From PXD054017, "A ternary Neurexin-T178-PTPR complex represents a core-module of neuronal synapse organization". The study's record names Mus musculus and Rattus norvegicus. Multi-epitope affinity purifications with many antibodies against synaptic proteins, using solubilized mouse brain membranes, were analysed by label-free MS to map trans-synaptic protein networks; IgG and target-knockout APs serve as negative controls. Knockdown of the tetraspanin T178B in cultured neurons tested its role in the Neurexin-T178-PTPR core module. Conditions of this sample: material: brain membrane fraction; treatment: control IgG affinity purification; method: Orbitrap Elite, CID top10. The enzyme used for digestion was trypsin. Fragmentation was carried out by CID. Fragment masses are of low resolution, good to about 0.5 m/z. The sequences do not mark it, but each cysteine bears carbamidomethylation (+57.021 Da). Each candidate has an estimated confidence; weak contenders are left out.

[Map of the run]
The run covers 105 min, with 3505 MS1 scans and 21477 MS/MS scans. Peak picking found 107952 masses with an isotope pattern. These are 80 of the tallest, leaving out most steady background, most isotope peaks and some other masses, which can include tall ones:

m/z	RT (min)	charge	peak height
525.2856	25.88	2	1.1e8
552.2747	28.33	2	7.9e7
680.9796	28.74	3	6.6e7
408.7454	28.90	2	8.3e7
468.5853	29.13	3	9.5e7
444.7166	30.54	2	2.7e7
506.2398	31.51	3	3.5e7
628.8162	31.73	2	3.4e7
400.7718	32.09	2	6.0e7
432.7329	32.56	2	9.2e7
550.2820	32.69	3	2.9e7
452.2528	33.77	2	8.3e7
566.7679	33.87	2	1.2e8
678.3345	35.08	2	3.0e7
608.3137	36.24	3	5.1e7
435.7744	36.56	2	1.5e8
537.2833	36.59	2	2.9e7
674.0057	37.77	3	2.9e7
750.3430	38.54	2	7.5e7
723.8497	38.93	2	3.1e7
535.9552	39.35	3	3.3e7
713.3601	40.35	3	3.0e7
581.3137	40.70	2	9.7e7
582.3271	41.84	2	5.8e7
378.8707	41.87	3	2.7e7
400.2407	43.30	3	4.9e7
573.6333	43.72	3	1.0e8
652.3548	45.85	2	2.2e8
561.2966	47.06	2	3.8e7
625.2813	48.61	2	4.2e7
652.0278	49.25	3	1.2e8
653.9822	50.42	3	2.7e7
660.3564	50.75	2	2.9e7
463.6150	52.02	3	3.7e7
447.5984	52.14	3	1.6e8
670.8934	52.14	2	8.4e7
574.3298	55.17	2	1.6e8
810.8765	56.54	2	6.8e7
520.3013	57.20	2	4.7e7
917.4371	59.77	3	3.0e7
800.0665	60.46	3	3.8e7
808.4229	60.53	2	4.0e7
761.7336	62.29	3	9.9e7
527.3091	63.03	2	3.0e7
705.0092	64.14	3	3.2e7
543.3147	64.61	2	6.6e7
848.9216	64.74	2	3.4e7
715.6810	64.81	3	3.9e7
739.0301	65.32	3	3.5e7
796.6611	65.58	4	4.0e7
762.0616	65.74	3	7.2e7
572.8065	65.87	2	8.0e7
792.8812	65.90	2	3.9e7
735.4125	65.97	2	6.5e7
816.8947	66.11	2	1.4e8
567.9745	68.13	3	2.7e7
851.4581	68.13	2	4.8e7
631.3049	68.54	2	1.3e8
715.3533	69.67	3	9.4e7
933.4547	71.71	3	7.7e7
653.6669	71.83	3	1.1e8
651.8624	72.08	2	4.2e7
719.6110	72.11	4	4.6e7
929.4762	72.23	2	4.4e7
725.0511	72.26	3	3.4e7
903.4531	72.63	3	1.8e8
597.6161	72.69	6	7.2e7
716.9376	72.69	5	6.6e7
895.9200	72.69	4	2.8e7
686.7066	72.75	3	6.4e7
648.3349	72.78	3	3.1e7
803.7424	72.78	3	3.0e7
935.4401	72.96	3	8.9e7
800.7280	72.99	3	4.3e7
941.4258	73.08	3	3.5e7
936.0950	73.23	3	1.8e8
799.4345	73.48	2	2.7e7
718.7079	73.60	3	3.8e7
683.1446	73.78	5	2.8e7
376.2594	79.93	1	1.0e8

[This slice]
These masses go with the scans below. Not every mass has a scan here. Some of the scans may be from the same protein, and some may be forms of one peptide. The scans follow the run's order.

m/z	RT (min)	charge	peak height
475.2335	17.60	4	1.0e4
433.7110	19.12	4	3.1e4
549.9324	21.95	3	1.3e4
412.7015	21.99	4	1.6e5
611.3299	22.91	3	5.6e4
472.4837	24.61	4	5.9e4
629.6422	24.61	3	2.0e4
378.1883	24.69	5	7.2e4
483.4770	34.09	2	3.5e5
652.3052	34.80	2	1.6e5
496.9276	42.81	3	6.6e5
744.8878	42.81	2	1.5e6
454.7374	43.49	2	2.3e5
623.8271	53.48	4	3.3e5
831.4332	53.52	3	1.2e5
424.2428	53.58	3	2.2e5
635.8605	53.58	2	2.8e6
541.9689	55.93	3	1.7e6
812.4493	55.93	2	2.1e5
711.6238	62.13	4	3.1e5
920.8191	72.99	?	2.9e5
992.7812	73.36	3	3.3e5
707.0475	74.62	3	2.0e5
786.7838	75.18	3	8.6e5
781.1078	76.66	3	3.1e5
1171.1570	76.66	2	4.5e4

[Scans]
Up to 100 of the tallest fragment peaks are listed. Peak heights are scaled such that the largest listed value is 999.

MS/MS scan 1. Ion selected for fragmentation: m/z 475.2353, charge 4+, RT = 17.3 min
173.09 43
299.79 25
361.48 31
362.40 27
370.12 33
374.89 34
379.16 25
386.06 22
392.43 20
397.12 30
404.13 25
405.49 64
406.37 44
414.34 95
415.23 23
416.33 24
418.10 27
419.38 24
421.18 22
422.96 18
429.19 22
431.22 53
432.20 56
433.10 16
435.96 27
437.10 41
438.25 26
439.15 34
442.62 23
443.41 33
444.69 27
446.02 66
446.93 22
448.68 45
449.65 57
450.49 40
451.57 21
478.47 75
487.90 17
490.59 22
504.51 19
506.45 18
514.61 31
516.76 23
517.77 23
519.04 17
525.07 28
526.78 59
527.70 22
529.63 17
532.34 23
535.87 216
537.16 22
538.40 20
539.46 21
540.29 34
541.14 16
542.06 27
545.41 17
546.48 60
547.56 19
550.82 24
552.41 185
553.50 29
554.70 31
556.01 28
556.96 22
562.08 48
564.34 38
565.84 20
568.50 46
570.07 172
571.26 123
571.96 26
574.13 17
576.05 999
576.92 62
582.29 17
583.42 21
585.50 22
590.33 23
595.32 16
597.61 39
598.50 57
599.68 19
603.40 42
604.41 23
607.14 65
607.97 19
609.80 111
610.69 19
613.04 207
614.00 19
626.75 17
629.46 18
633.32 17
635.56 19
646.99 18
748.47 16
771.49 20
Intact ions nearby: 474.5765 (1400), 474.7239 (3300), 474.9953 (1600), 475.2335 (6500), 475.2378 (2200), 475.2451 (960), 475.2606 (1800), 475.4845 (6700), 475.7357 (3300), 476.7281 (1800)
Peak identities:
| m/z | ion |
|---|---|
| 173.09 | b2+ |
| 414.34 | y9++ |
| 535.87 | y12++ |
| 552.41 | y17+++ |
| 570.07 | y18-H2O+++ |
| 576.05 | y18+++ |
| 609.80 | y19+++ |
Best hit: ATANRN(deam)QADGAGTAHVSAGK [low, 45%] / ATAN(deam)RNQADGAGTAHVSAGK [very low, 35%] / ATANRNQ(deam)ADGAGTAHVSAGK [very low, 10%]
From: Sickle tail protein (Skt, A2AQ25, Mus musculus)

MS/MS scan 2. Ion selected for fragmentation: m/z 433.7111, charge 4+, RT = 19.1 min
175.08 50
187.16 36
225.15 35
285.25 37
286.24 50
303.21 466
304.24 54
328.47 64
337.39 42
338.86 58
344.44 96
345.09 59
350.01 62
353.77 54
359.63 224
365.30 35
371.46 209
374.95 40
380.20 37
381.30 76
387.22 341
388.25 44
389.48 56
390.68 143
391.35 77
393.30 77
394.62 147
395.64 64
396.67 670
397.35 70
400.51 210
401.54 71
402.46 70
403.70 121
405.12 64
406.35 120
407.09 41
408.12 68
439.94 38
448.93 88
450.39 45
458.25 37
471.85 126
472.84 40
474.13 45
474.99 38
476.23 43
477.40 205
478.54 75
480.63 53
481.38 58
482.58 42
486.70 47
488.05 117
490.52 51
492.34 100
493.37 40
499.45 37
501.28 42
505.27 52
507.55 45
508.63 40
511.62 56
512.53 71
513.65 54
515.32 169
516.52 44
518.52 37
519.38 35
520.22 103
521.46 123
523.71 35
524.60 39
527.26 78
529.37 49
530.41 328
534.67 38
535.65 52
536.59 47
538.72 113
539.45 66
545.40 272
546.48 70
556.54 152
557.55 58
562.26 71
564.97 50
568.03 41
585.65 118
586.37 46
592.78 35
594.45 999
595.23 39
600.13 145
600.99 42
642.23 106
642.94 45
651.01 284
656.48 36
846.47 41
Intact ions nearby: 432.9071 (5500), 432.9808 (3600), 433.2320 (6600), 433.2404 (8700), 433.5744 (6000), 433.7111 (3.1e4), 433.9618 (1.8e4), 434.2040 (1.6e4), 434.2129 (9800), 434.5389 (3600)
Peak identities:
| m/z | ion |
|---|---|
| 303.21 | y2+ |
| 396.67 | b9+++ or b6-H2O++ |
| 406.35 | b3+ |
| 448.93 | b7++ |
| 477.40 | b11+++ |
| 515.32 | a4+ |
| 520.22 | b12+++ |
| 521.46 | b8-H2O++ |
| 530.41 | b8++ |
| 545.40 | y4+ |
| 546.48 | y4+ 13C |
| 594.45 | b9++ |
| 651.01 | b10++ |
Best hit: YKNHEHSYQLEQR [very high, 99%]
From: Ankyrin repeat and IBR domain-containing protein 1 (Ankib1, Q6ZPS6, Mus musculus)

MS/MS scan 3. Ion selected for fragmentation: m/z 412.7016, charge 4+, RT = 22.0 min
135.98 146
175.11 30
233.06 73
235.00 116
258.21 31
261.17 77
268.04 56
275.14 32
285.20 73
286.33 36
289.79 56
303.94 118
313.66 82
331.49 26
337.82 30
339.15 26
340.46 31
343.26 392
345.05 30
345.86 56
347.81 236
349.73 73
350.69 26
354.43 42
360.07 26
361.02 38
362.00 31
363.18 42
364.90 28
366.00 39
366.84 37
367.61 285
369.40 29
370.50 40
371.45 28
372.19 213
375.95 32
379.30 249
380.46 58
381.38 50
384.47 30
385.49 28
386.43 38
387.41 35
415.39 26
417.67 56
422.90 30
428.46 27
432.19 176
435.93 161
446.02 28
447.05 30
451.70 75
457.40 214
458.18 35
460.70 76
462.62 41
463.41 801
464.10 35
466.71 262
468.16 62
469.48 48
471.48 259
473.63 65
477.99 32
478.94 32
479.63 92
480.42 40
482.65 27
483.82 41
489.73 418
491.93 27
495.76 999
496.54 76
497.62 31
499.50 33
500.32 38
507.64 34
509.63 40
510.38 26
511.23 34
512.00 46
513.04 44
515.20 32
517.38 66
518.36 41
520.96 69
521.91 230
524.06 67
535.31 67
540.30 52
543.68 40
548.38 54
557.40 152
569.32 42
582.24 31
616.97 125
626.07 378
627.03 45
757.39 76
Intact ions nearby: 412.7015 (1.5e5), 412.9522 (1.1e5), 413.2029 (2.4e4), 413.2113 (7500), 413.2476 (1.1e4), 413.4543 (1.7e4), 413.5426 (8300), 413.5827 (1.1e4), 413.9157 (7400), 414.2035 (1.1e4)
Peak identities:
| m/z | ion |
|---|---|
| 135.98 | Y immonium |
| 175.11 | y1+ |
| 303.94 | y2+ |
| 313.66 | y5++ |
| 379.30 | y6++ |
| 432.19 | y3+ |
| 435.93 | y7++ |
| 463.41 | y12+++ |
| 471.48 | y8++ |
| 495.76 | y13+++ |
| 521.91 | y9++ |
| 557.40 | y10++ |
| 626.07 | y5+ or y11++ |
Best hit: YPHHATAIMGHQER [very high, 99%]
From: Sickle tail protein (Skt, A2AQ25, Mus musculus)

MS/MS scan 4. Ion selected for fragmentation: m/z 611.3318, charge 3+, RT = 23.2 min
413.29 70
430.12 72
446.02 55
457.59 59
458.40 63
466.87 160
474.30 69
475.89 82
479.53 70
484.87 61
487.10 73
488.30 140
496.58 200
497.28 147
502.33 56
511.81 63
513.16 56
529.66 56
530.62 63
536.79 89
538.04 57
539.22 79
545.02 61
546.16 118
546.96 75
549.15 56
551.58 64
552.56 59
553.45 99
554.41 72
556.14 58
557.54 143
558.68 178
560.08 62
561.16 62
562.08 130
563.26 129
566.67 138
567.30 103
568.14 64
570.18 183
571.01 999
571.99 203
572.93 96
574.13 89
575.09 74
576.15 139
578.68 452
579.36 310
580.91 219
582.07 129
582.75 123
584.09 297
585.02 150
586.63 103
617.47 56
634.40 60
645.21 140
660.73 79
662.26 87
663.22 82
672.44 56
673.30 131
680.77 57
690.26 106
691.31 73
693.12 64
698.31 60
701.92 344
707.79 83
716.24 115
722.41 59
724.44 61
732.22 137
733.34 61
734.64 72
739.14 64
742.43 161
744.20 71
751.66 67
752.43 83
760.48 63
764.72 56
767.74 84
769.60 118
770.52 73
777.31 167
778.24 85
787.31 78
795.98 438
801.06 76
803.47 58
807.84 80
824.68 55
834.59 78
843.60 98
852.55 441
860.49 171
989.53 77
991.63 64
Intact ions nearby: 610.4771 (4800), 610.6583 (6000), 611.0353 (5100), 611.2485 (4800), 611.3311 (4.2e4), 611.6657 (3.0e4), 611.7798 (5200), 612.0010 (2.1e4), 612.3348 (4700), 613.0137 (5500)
Peak identities:
| m/z | ion |
|---|---|
| 546.16 | y5+ or y11++ |
| 645.21 | y6+ |
| 701.92 | y14++ |
| 707.79 | b14++ |
| 716.24 | y7+ |
| 742.43 | b7+ |
| 752.43 | y15++ |
| 795.98 | y16++ |
| 803.47 | y8+ |
| 852.55 | y17++ |
| 860.49 | y9+ |
| 989.53 | y10+ |
Best hit: KLSTPSKTEGSAVQAEAK [very high, 99%]
From: Arf-GAP with GTPase, ANK repeat and PH domain-containing protein 2 (Agap2, Q3UHD9, Mus musculus)

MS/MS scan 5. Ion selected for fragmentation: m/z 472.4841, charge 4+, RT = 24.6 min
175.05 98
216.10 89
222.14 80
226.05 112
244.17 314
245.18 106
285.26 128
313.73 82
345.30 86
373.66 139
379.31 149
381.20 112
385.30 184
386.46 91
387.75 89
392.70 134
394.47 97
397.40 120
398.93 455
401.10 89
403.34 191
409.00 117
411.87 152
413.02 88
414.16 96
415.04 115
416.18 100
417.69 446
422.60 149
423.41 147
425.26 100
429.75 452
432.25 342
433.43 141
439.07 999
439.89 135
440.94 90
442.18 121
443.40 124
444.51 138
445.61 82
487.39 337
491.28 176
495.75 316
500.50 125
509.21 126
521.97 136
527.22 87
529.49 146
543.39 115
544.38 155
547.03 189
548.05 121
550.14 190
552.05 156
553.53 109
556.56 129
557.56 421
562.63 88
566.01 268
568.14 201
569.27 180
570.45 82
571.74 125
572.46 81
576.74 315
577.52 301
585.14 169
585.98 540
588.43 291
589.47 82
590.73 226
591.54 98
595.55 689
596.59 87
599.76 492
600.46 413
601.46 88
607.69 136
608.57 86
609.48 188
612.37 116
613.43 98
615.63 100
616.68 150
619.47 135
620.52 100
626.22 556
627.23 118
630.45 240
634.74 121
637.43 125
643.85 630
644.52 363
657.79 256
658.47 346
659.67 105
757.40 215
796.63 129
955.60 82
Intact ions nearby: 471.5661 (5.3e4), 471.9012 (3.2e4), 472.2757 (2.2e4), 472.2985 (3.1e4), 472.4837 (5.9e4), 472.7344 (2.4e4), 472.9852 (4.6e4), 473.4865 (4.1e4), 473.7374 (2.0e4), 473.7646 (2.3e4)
Compared with scan 3, the neutral mass is about 239.13 Da heavier. The peaks in common include scan 3's y1+, y3+, y9++, y10++ and y13+++.
Peak identities:
| m/z | ion |
|---|---|
| 175.05 | y1+ |
| 403.34 | b3+ |
| 417.69 | y11+++ |
| 432.25 | y3+ |
| 495.75 | y13+++ |
| 521.97 | y9++ |
| 557.56 | y10++ |
| 566.01 | b10++ |
| 626.22 | y5+ or y11++ |
| 637.43 | b5+ |
| 757.40 | y6+ |
Best hit: (pyro)-QKYPHHATAIMGHQER [very high, 99%]
From: Sickle tail protein (Skt, A2AQ25, Mus musculus)

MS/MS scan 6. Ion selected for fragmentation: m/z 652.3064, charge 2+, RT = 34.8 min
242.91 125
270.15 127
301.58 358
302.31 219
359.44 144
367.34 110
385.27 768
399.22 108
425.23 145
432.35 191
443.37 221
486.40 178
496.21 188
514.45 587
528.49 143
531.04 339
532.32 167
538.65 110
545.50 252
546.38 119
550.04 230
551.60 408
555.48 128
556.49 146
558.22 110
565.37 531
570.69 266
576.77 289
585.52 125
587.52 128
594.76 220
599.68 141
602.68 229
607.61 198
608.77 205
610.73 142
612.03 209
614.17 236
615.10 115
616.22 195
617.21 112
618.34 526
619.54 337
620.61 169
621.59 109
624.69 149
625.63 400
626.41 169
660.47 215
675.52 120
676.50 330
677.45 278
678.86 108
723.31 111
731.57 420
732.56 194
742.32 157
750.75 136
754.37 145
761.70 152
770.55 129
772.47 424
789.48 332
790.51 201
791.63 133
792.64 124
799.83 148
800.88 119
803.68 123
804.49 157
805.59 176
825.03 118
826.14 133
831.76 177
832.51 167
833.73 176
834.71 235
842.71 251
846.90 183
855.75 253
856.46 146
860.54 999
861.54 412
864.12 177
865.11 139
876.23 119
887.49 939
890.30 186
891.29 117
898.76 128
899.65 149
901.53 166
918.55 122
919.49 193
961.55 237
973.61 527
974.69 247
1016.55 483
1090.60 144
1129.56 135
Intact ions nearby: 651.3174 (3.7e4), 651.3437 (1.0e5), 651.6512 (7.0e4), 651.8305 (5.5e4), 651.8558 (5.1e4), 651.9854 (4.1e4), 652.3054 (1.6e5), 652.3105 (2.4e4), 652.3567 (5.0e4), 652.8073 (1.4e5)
Peak identities:
| m/z | ion |
|---|---|
| 367.34 | y3-H2O+ |
| 385.27 | y3+ |
| 399.22 | b4-H2O+ |
| 514.45 | y4+ |
| 532.32 | b5+ |
| 565.37 | y9++ |
| 772.47 | y6+ |
| 887.49 | y7+ |
| 919.49 | b8+ |
| 1016.55 | y8+ |
| 1129.56 | b10+ or y9+ |
Best hit: SSLEDEEEPIR [very high, 99%]
From: G-protein coupled receptor-associated sorting protein 1 (Gprasp1, Q5U4C1, Mus musculus)

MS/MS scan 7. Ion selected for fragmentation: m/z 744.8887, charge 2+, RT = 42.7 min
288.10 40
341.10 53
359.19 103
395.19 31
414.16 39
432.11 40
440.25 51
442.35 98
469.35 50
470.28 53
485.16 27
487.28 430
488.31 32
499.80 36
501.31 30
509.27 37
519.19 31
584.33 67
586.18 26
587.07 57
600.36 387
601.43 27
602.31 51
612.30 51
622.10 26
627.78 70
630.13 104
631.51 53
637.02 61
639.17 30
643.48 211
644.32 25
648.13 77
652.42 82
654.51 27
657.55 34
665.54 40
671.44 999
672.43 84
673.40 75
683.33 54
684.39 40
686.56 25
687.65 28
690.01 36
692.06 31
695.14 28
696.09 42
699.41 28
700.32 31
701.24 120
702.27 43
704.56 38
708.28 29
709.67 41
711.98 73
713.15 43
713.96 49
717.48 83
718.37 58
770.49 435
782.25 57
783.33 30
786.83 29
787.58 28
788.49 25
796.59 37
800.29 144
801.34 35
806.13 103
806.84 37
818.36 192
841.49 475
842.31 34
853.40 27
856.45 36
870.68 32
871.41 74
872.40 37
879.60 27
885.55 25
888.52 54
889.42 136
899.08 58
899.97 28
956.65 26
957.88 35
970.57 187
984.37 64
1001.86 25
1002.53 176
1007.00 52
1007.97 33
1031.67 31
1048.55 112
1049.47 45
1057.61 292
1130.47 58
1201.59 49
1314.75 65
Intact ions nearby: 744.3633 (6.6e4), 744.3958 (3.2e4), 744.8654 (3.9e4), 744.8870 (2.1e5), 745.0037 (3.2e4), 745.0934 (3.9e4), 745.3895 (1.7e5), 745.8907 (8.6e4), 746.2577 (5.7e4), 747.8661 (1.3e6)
Peak identities:
| m/z | ion |
|---|---|
| 359.19 | y3+ |
| 414.16 | b4-H2O+ |
| 432.11 | b4+ |
| 470.28 | y4-NH3+ |
| 487.28 | y4+ |
| 488.31 | y4+ 13C |
| 519.19 | b5+ |
| 600.36 | y5+ |
| 601.43 | y5+ 13C |
| 630.13 | b6-H2O+ |
| 671.44 | y6+ |
| 672.43 | y6+ 13C |
| 701.24 | b7-H2O+ |
| 770.49 | y7+ |
| 800.29 | b8-H2O+ |
| 818.36 | b8+ |
| 841.49 | y8+ |
| 842.31 | y8+ 13C |
| 871.41 | b9-H2O+ |
| 889.42 | b9+ |
| 970.57 | y9+ |
| 984.37 | b10-H2O+ |
| 1002.53 | b10+ |
| 1057.61 | y10+ |
| 1130.47 | b11+ |
| 1201.59 | b12+ |
| 1314.75 | b13+ |
Best hit: TDSQSEAVAIQAIR [very high, 99%]
From: Arf-GAP with GTPase, ANK repeat and PH domain-containing protein 2 (Agap2, Q3UHD9, Mus musculus)

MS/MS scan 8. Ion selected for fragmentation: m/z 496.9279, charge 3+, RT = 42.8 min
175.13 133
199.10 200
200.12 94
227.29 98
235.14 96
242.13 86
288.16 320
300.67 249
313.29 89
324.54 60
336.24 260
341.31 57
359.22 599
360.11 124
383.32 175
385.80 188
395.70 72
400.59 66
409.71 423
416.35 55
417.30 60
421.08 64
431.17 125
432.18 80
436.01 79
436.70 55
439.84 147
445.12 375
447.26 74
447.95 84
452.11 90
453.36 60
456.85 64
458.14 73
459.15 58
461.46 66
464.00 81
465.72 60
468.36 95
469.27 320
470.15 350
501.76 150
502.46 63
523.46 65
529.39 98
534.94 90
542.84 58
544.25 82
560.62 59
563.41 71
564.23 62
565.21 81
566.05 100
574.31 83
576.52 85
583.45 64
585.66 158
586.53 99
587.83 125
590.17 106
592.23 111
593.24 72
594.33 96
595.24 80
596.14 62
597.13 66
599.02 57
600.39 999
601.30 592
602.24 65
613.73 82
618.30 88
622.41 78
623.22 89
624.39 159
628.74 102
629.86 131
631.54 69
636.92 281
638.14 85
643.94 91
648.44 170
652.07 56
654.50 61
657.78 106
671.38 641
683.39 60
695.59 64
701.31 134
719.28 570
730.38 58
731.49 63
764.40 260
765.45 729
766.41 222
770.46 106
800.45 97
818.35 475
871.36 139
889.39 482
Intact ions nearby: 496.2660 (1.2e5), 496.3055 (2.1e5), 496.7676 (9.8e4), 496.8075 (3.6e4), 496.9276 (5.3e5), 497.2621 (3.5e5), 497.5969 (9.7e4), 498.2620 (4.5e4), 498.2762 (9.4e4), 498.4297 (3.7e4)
The same neutral mass as scan 7, at another charge and at about the same time. Recurring here: scan 7's b8+, b9+, y3+, y5+, y6+ and y7+.
Peak identities:
| m/z | ion |
|---|---|
| 175.13 | y1+ |
| 199.10 | b2-H2O+ |
| 288.16 | y2+ |
| 300.67 | y5++ |
| 336.24 | y6++ |
| 359.22 | y3+ |
| 385.80 | y7++ |
| 409.71 | b8++ |
| 445.12 | b9++ |
| 469.27 | y4-H2O+ |
| 501.76 | b10++ |
| 529.39 | y10++ |
| 566.05 | b11++ |
| 600.39 | y5+ |
| 636.92 | y12++ |
| 657.78 | b13++ |
| 671.38 | y6+ |
| 701.31 | b7-H2O+ |
| 719.28 | b7+ |
| 770.46 | y7+ |
| 818.35 | b8+ |
| 871.36 | b9-H2O+ |
| 889.39 | b9+ |
Best hit: TDSQSEAVAIQAIR [very high, 99%]
From: Arf-GAP with GTPase, ANK repeat and PH domain-containing protein 2 (Agap2, Q3UHD9, Mus musculus)

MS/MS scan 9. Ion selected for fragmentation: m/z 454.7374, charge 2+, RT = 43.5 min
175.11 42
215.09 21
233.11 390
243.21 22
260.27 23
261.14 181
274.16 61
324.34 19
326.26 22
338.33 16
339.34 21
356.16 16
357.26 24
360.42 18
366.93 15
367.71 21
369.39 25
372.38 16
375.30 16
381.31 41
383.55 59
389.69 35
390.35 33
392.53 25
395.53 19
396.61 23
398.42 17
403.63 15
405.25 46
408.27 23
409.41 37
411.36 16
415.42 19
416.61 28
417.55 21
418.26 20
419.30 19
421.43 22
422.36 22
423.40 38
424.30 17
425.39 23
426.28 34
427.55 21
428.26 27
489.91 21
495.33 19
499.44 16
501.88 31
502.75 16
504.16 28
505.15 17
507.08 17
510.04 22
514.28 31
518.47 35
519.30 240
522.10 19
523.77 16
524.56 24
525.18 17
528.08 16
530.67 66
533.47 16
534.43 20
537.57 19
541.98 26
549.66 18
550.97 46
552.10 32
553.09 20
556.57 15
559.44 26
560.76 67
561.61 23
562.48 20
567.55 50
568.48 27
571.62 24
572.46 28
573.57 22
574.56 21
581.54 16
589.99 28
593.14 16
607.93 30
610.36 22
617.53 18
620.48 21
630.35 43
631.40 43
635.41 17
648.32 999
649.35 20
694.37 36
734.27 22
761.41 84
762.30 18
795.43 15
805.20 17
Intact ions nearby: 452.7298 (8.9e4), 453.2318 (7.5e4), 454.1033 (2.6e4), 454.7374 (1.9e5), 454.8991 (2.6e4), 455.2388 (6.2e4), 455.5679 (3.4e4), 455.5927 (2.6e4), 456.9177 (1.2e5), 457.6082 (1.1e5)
Peak identities:
| m/z | ion |
|---|---|
| 175.11 | y1+ |
| 233.11 | a2+ |
| 243.21 | b2-H2O+ |
| 261.14 | b2+ |
| 274.16 | y2+ |
| 405.25 | y3+ |
| 504.16 | b4+ |
| 519.30 | y4+ |
| 630.35 | y5-H2O+ |
| 648.32 | y5+ |
| 649.35 | y5+ 13C |
| 734.27 | b6+ |
| 761.41 | y6+ |
| 762.30 | y6+ 13C |
Best hit: FLENMVR [very high, 99%]
From: G-protein coupled receptor-associated sorting protein 1 (Gprasp1, Q5U4C1, Mus musculus)

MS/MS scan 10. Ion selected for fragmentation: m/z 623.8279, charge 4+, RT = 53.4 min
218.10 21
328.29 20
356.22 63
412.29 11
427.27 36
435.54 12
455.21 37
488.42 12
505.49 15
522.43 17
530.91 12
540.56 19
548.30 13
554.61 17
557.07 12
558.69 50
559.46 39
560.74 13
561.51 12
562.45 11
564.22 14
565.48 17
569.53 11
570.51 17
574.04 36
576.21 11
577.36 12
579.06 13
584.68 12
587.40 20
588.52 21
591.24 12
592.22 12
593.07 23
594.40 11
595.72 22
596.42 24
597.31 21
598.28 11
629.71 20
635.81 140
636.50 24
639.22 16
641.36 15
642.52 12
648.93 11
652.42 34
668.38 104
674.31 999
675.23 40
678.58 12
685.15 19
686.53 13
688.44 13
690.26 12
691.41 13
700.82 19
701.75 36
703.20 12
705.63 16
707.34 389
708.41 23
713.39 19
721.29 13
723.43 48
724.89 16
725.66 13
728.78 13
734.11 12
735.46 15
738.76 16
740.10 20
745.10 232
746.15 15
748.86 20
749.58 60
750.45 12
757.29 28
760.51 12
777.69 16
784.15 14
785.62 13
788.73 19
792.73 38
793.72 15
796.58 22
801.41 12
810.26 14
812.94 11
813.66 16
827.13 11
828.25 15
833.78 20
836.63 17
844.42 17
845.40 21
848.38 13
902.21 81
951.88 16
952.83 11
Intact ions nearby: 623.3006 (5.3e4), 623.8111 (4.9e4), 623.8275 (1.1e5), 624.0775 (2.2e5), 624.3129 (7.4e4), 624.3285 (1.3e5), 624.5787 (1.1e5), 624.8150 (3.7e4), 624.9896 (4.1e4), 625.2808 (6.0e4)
Peak identities:
| m/z | ion |
|---|---|
| 218.10 | y2+ |
| 356.22 | b3-H2O+ |
| 455.21 | b4-H2O+ |
| 635.81 | y12++ or y18+++ |
| 674.31 | y19+++ |
| 707.34 | y20+++ |
| 745.10 | y21+++ |
Best hit: EMLVDGQTHLVLIREEAGAPDAK [high, 95%]
From: Arf-GAP with GTPase, ANK repeat and PH domain-containing protein 2 (Agap2, Q3UHD9, Mus musculus)

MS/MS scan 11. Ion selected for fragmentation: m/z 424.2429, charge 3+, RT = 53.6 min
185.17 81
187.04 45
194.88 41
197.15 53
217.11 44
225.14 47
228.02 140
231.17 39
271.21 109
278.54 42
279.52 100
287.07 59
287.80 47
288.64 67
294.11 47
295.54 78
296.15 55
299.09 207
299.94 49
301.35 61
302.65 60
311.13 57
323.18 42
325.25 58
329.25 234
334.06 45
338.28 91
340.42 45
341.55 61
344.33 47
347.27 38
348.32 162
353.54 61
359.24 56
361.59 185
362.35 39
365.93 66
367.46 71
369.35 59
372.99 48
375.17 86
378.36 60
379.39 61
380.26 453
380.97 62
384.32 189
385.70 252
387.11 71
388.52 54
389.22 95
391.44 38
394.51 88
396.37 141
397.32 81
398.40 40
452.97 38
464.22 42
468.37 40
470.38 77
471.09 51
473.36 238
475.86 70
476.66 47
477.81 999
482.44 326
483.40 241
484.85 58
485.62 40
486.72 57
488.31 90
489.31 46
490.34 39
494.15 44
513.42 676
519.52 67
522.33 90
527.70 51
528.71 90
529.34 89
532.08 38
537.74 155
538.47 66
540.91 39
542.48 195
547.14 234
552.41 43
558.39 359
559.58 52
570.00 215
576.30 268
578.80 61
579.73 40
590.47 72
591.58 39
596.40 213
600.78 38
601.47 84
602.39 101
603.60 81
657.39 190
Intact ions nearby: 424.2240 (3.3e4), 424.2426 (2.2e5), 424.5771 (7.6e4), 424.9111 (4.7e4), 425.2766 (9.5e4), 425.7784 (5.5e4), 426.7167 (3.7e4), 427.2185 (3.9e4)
Peak identities:
| m/z | ion |
|---|---|
| 228.02 | b3+ |
| 299.09 | b4+ or b7++ |
| 338.28 | y6++ |
| 348.32 | b8++ |
| 477.81 | y9-H2O++ |
| 482.44 | b11-H2O++ |
| 513.42 | y10-H2O++ |
| 522.33 | y10++ |
| 576.30 | y5+ |
| 596.40 | b7+ |
Best hit: GGLALALVGTQDR [high, 95%]
From: Arf-GAP with GTPase, ANK repeat and PH domain-containing protein 2 (Agap2, Q3UHD9, Mus musculus)

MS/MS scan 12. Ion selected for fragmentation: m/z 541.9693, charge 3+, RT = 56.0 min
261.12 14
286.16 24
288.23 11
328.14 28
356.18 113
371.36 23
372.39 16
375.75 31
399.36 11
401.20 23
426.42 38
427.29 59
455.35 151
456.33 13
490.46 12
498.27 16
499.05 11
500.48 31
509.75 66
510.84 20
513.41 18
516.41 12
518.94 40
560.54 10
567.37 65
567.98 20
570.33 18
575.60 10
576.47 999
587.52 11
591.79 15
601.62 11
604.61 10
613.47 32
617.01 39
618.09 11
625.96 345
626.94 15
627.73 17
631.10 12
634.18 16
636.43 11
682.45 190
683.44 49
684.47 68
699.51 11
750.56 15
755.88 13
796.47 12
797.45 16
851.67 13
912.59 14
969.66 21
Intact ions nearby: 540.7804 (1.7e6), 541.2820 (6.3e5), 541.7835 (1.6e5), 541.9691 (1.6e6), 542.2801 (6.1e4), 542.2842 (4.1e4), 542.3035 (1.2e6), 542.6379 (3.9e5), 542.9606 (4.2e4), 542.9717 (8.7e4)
Peak identities:
| m/z | ion |
|---|---|
| 356.18 | b3-H2O+ |
| 375.75 | y6++ |
| 401.20 | y3+ |
| 426.42 | y7++ |
| 455.35 | b4-H2O+ or y12+++ |
| 500.48 | y4+ |
| 518.94 | y9++ |
| 567.37 | y10-H2O++ |
| 576.47 | y10++ |
| 613.47 | y5+ |
| 617.01 | y11-H2O++ |
| 625.96 | y11++ |
| 682.45 | y12++ |
Best hit: EMLVDGQTHLVLIR [very high, 99%]
From: Arf-GAP with GTPase, ANK repeat and PH domain-containing protein 2 (Agap2, Q3UHD9, Mus musculus)

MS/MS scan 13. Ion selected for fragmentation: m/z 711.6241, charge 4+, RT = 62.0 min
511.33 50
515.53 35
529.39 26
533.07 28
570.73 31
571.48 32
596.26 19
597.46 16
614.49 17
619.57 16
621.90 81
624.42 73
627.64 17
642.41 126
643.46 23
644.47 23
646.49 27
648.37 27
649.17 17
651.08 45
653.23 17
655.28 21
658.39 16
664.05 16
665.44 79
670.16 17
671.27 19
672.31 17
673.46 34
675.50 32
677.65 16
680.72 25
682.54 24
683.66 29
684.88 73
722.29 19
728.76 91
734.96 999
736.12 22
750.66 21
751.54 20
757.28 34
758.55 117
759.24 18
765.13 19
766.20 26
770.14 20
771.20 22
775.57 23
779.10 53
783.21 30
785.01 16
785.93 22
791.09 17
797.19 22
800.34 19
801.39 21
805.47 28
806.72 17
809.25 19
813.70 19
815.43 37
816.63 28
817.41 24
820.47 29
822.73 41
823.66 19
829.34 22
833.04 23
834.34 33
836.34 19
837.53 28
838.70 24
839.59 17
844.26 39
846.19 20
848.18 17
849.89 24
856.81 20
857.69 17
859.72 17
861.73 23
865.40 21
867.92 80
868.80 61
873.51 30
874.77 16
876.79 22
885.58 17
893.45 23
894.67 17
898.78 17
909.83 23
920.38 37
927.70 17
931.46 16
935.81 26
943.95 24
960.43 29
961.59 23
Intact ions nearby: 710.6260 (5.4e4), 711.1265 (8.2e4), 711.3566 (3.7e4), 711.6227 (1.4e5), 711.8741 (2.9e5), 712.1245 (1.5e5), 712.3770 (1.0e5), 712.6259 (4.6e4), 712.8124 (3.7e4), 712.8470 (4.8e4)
Peak identities:
| m/z | ion |
|---|---|
| 621.90 | y13++ |
| 642.41 | b6+ |
| 643.46 | b6+ 13C |
| 728.76 | y24-H2O+++ or b23+++ |
| 734.96 | y24+++ |
| 815.43 | y9+ |
| 893.45 | b9+ |
Best hit: LSLWAAPPGPPLSGGLSPDSKPGGAPSSSR [very high, 99%]
From: Arf-GAP with GTPase, ANK repeat and PH domain-containing protein 2 (Agap2, Q3UHD9, Mus musculus)

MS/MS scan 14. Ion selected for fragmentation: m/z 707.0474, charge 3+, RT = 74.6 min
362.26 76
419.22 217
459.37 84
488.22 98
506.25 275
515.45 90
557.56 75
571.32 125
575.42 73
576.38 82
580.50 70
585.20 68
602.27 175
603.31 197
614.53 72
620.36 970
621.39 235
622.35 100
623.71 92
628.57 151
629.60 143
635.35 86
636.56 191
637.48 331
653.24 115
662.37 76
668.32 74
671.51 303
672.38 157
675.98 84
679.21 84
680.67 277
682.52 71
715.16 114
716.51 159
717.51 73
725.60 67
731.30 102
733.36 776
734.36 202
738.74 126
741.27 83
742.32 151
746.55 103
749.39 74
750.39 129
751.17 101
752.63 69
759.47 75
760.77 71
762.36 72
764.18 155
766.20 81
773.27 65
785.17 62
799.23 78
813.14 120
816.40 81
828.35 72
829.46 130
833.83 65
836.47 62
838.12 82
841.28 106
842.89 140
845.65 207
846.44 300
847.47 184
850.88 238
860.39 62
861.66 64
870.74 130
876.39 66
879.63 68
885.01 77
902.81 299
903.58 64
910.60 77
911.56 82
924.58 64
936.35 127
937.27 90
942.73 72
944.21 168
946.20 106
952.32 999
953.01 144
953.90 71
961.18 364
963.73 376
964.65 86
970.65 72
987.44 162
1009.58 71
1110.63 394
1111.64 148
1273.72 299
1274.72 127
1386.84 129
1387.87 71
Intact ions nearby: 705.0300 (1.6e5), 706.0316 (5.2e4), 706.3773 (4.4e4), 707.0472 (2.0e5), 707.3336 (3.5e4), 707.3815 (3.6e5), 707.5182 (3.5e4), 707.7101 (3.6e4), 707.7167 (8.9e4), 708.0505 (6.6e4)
Peak identities:
| m/z | ion |
|---|---|
| 362.26 | y3+ |
| 419.22 | y4+ |
| 488.22 | y5-H2O+ |
| 506.25 | y5+ |
| 575.42 | b5+ |
| 602.27 | y6-H2O+ |
| 603.31 | y6-NH3+ |
| 620.36 | y6+ |
| 621.39 | y6+ 13C |
| 628.57 | b11-H2O++ |
| 637.48 | b11++ |
| 716.51 | y13++ |
| 733.36 | y7+ |
| 734.36 | y7+ 13C |
| 750.39 | b13++ |
| 759.47 | b7+ |
| 816.40 | b8+ |
| 829.46 | y8-NH3+ |
| 846.44 | y8+ |
| 847.47 | y8+ 13C |
| 850.88 | b15++ |
| 879.63 | b16++ |
| 911.56 | y16++ |
| 961.18 | y17++ |
| 963.73 | b9+ |
| 964.65 | b9+ 13C |
| 1009.58 | y9+ |
| 1110.63 | b10+ |
| 1111.64 | b10+ 13C |
| 1273.72 | b11+ |
| 1274.72 | b11+ 13C |
| 1386.84 | b12+ |
| 1387.87 | b12+ 13C |
Best hit: VVVNYLAGFFYLLNSGNTK [very high, 99%]
From: G-protein coupled receptor-associated sorting protein 1 (Gprasp1, Q5U4C1, Mus musculus)

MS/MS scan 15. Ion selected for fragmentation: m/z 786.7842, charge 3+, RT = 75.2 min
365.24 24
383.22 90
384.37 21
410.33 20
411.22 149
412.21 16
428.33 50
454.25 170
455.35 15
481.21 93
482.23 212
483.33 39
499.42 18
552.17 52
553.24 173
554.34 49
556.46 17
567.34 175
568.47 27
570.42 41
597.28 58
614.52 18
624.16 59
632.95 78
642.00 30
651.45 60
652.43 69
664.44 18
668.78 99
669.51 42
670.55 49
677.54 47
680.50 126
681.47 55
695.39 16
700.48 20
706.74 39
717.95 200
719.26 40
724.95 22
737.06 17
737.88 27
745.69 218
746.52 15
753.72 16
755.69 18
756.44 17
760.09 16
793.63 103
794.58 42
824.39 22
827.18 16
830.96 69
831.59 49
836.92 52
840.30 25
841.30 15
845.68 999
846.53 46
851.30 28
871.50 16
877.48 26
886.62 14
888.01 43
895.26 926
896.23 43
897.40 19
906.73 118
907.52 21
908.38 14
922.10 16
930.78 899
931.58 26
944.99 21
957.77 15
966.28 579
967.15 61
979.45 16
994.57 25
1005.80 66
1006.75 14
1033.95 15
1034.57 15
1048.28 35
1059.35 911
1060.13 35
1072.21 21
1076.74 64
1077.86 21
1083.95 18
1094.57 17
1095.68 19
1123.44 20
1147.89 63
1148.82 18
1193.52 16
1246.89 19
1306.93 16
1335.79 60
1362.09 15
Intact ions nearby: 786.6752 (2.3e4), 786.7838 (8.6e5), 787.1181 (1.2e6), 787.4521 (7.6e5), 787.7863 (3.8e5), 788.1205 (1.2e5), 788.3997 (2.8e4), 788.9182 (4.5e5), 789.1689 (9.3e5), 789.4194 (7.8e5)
Peak identities:
| m/z | ion |
|---|---|
| 365.24 | y3-H2O+ |
| 383.22 | y3+ |
| 384.37 | y3+ 13C |
| 411.22 | b3-NH3+ |
| 412.21 | b3-NH3+ 13C |
| 428.33 | b3+ |
| 454.25 | y4+ |
| 455.35 | y4+ 13C |
| 481.21 | b4-H2O+ |
| 482.23 | b4-NH3+ |
| 483.33 | b4-NH3+ 13C |
| 553.24 | b5-NH3+ |
| 554.34 | b5-NH3+ 13C |
| 567.34 | y5+ |
| 568.47 | y5+ 13C |
| 570.42 | b5+ |
| 624.16 | y12++ |
| 642.00 | b12++ |
| 651.45 | b6-H2O+ |
| 652.43 | b6-NH3+ |
| 669.51 | b6+ |
| 677.54 | b13++ |
| 680.50 | y6+ |
| 717.95 | b14-H2O++ |
| 745.69 | y14++ |
| 793.63 | y7+ |
| 794.58 | y7+ 13C |
| 845.68 | y16++ |
| 895.26 | y17++ |
| 906.73 | y8+ |
| 930.78 | y18++ |
| 966.28 | y19++ |
| 1005.80 | y9+ |
| 1006.75 | y9+ 13C |
| 1059.35 | y20++ |
| 1076.74 | y10+ |
| 1077.86 | y10+ 13C |
| 1147.89 | y11+ |
| 1148.82 | y11+ 13C |
| 1335.79 | b13-H2O+ |
Best hit: QLWAAVEAQDVAAVLLLLAHAR [very high, 99%]
From: Arf-GAP with GTPase, ANK repeat and PH domain-containing protein 2 (Agap2, Q3UHD9, Mus musculus)

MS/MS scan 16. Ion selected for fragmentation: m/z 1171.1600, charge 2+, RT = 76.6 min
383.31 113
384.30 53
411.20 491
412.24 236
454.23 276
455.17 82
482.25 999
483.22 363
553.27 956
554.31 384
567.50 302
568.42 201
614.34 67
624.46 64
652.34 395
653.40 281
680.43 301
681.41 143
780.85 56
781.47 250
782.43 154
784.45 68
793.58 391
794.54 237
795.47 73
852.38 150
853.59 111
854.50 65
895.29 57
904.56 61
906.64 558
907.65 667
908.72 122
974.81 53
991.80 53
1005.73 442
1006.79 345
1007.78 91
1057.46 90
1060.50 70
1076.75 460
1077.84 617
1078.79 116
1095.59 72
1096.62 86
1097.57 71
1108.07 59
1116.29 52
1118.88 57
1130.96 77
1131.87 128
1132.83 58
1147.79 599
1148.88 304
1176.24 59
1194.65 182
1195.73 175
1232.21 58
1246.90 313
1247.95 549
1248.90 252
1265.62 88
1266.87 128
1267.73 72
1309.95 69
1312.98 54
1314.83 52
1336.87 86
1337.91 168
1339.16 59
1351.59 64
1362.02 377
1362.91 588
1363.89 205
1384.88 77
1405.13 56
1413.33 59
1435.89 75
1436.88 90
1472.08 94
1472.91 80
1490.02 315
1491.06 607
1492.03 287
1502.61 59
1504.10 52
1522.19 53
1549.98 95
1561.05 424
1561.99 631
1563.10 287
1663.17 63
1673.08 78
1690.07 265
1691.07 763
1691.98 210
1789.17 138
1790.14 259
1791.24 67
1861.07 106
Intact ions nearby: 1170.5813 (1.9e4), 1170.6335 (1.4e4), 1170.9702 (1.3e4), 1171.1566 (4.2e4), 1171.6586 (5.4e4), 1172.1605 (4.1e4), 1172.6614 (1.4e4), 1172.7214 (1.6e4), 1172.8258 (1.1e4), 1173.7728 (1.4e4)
Relative to scan 15, the neutral mass is about 17.03 Da lighter. The peaks in common include scan 15's y5+, y6+, y7+, y8+, y9+, y10+, y11+ and y17++. Shifted by that mass: scan 15's b3+ to 411.20, b5+ to 553.27, b6+ to 652.34.
Peak identities:
| m/z | ion |
|---|---|
| 383.31 | y3+ or a3+ |
| 411.20 | b3+ |
| 454.23 | y4+ |
| 455.17 | y4+ 13C |
| 482.25 | b4+ |
| 483.22 | b4+ 13C |
| 553.27 | b5+ |
| 554.31 | b5+ 13C |
| 567.50 | y5+ |
| 624.46 | a6+ |
| 652.34 | b6+ |
| 680.43 | y6+ |
| 681.41 | y6+ 13C |
| 781.47 | b7+ |
| 782.43 | b7+ 13C |
| 793.58 | y7+ |
| 794.54 | y7+ 13C |
| 852.38 | b8+ |
| 895.29 | y17++ |
| 906.64 | y8+ |
| 1005.73 | y9+ |
| 1006.79 | y9+ 13C |
| 1076.75 | y10+ |
| 1095.59 | b10+ |
| 1147.79 | y11+ |
| 1148.88 | y11+ 13C |
| 1194.65 | b11+ |
| 1246.90 | y12+ |
| 1265.62 | b12+ |
| 1336.87 | b13+ |
| 1362.02 | y13+ |
| 1435.89 | b14+ |
| 1472.08 | y14-H2O+ |
| 1490.02 | y14+ |
| 1561.05 | y15+ |
| 1673.08 | y16-NH3+ |
| 1690.07 | y16+ |
| 1789.17 | y17+ |
Best hit: (pyro)-QLWAAVEAQDVAAVLLLLAHAR [very high, 99%]
From: Arf-GAP with GTPase, ANK repeat and PH domain-containing protein 2 (Agap2, Q3UHD9, Mus musculus)

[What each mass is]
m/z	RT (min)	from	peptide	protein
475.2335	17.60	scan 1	ATANRN(deam)QADGAGTAHVSAGK (site uncertain)	Skt
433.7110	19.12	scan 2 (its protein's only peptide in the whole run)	YKNHEHSYQLEQR	Ankib1 (rests on one peptide)
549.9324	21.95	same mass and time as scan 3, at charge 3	YPHHATAIMGHQER	Skt
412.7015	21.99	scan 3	YPHHATAIMGHQER	Skt
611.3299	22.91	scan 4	KLSTPSKTEGSAVQAEAK	Agap2
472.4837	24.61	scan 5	(pyro)-QKYPHHATAIMGHQER	Skt
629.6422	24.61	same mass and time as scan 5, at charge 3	(pyro)-QKYPHHATAIMGHQER	Skt
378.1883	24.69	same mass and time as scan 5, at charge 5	(pyro)-QKYPHHATAIMGHQER	Skt
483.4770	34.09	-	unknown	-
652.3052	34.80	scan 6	SSLEDEEEPIR	Gprasp1
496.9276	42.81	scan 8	TDSQSEAVAIQAIR	Agap2
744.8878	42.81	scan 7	TDSQSEAVAIQAIR	Agap2
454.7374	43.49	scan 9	FLENMVR	Gprasp1
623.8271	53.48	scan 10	EMLVDGQTHLVLIREEAGAPDAK	Agap2
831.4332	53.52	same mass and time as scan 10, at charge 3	EMLVDGQTHLVLIREEAGAPDAK	Agap2
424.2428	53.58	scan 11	GGLALALVGTQDR	Agap2
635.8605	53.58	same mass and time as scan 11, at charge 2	GGLALALVGTQDR	Agap2
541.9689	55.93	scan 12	EMLVDGQTHLVLIR	Agap2
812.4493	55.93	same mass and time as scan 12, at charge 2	EMLVDGQTHLVLIR	Agap2
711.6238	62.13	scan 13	LSLWAAPPGPPLSGGLSPDSKPGGAPSSSR	Agap2
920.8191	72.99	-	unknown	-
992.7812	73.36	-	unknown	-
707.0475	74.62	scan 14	VVVNYLAGFFYLLNSGNTK	Gprasp1
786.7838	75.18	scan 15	QLWAAVEAQDVAAVLLLLAHAR	Agap2
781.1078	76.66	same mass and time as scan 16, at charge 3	(pyro)-QLWAAVEAQDVAAVLLLLAHAR	Agap2
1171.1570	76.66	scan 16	(pyro)-QLWAAVEAQDVAAVLLLLAHAR	Agap2

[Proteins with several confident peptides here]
- Scans 1, 3 and 5: 3 peptides of Sickle tail protein (Skt, A2AQ25, Mus musculus). These scans cover residues 99-114 and 601-620 of its 1946 residues.
- Scans 4, 7, 8, 10, 11, 12, 13, 15 and 16: 7 peptides of Arf-GAP with GTPase, ANK repeat and PH domain-containing protein 2 (Agap2, Q3UHD9, Mus musculus). These scans cover residues 112-141, 439-461, 500-512, 831-848, 919-932 and 1051-1072 of its 1186 residues.
- Scans 6, 9 and 14: 3 peptides of G-protein coupled receptor-associated sorting protein 1 (Gprasp1, Q5U4C1, Mus musculus). These scans cover residues 628-638, 1166-1172 and 1223-1241 of its 1347 residues.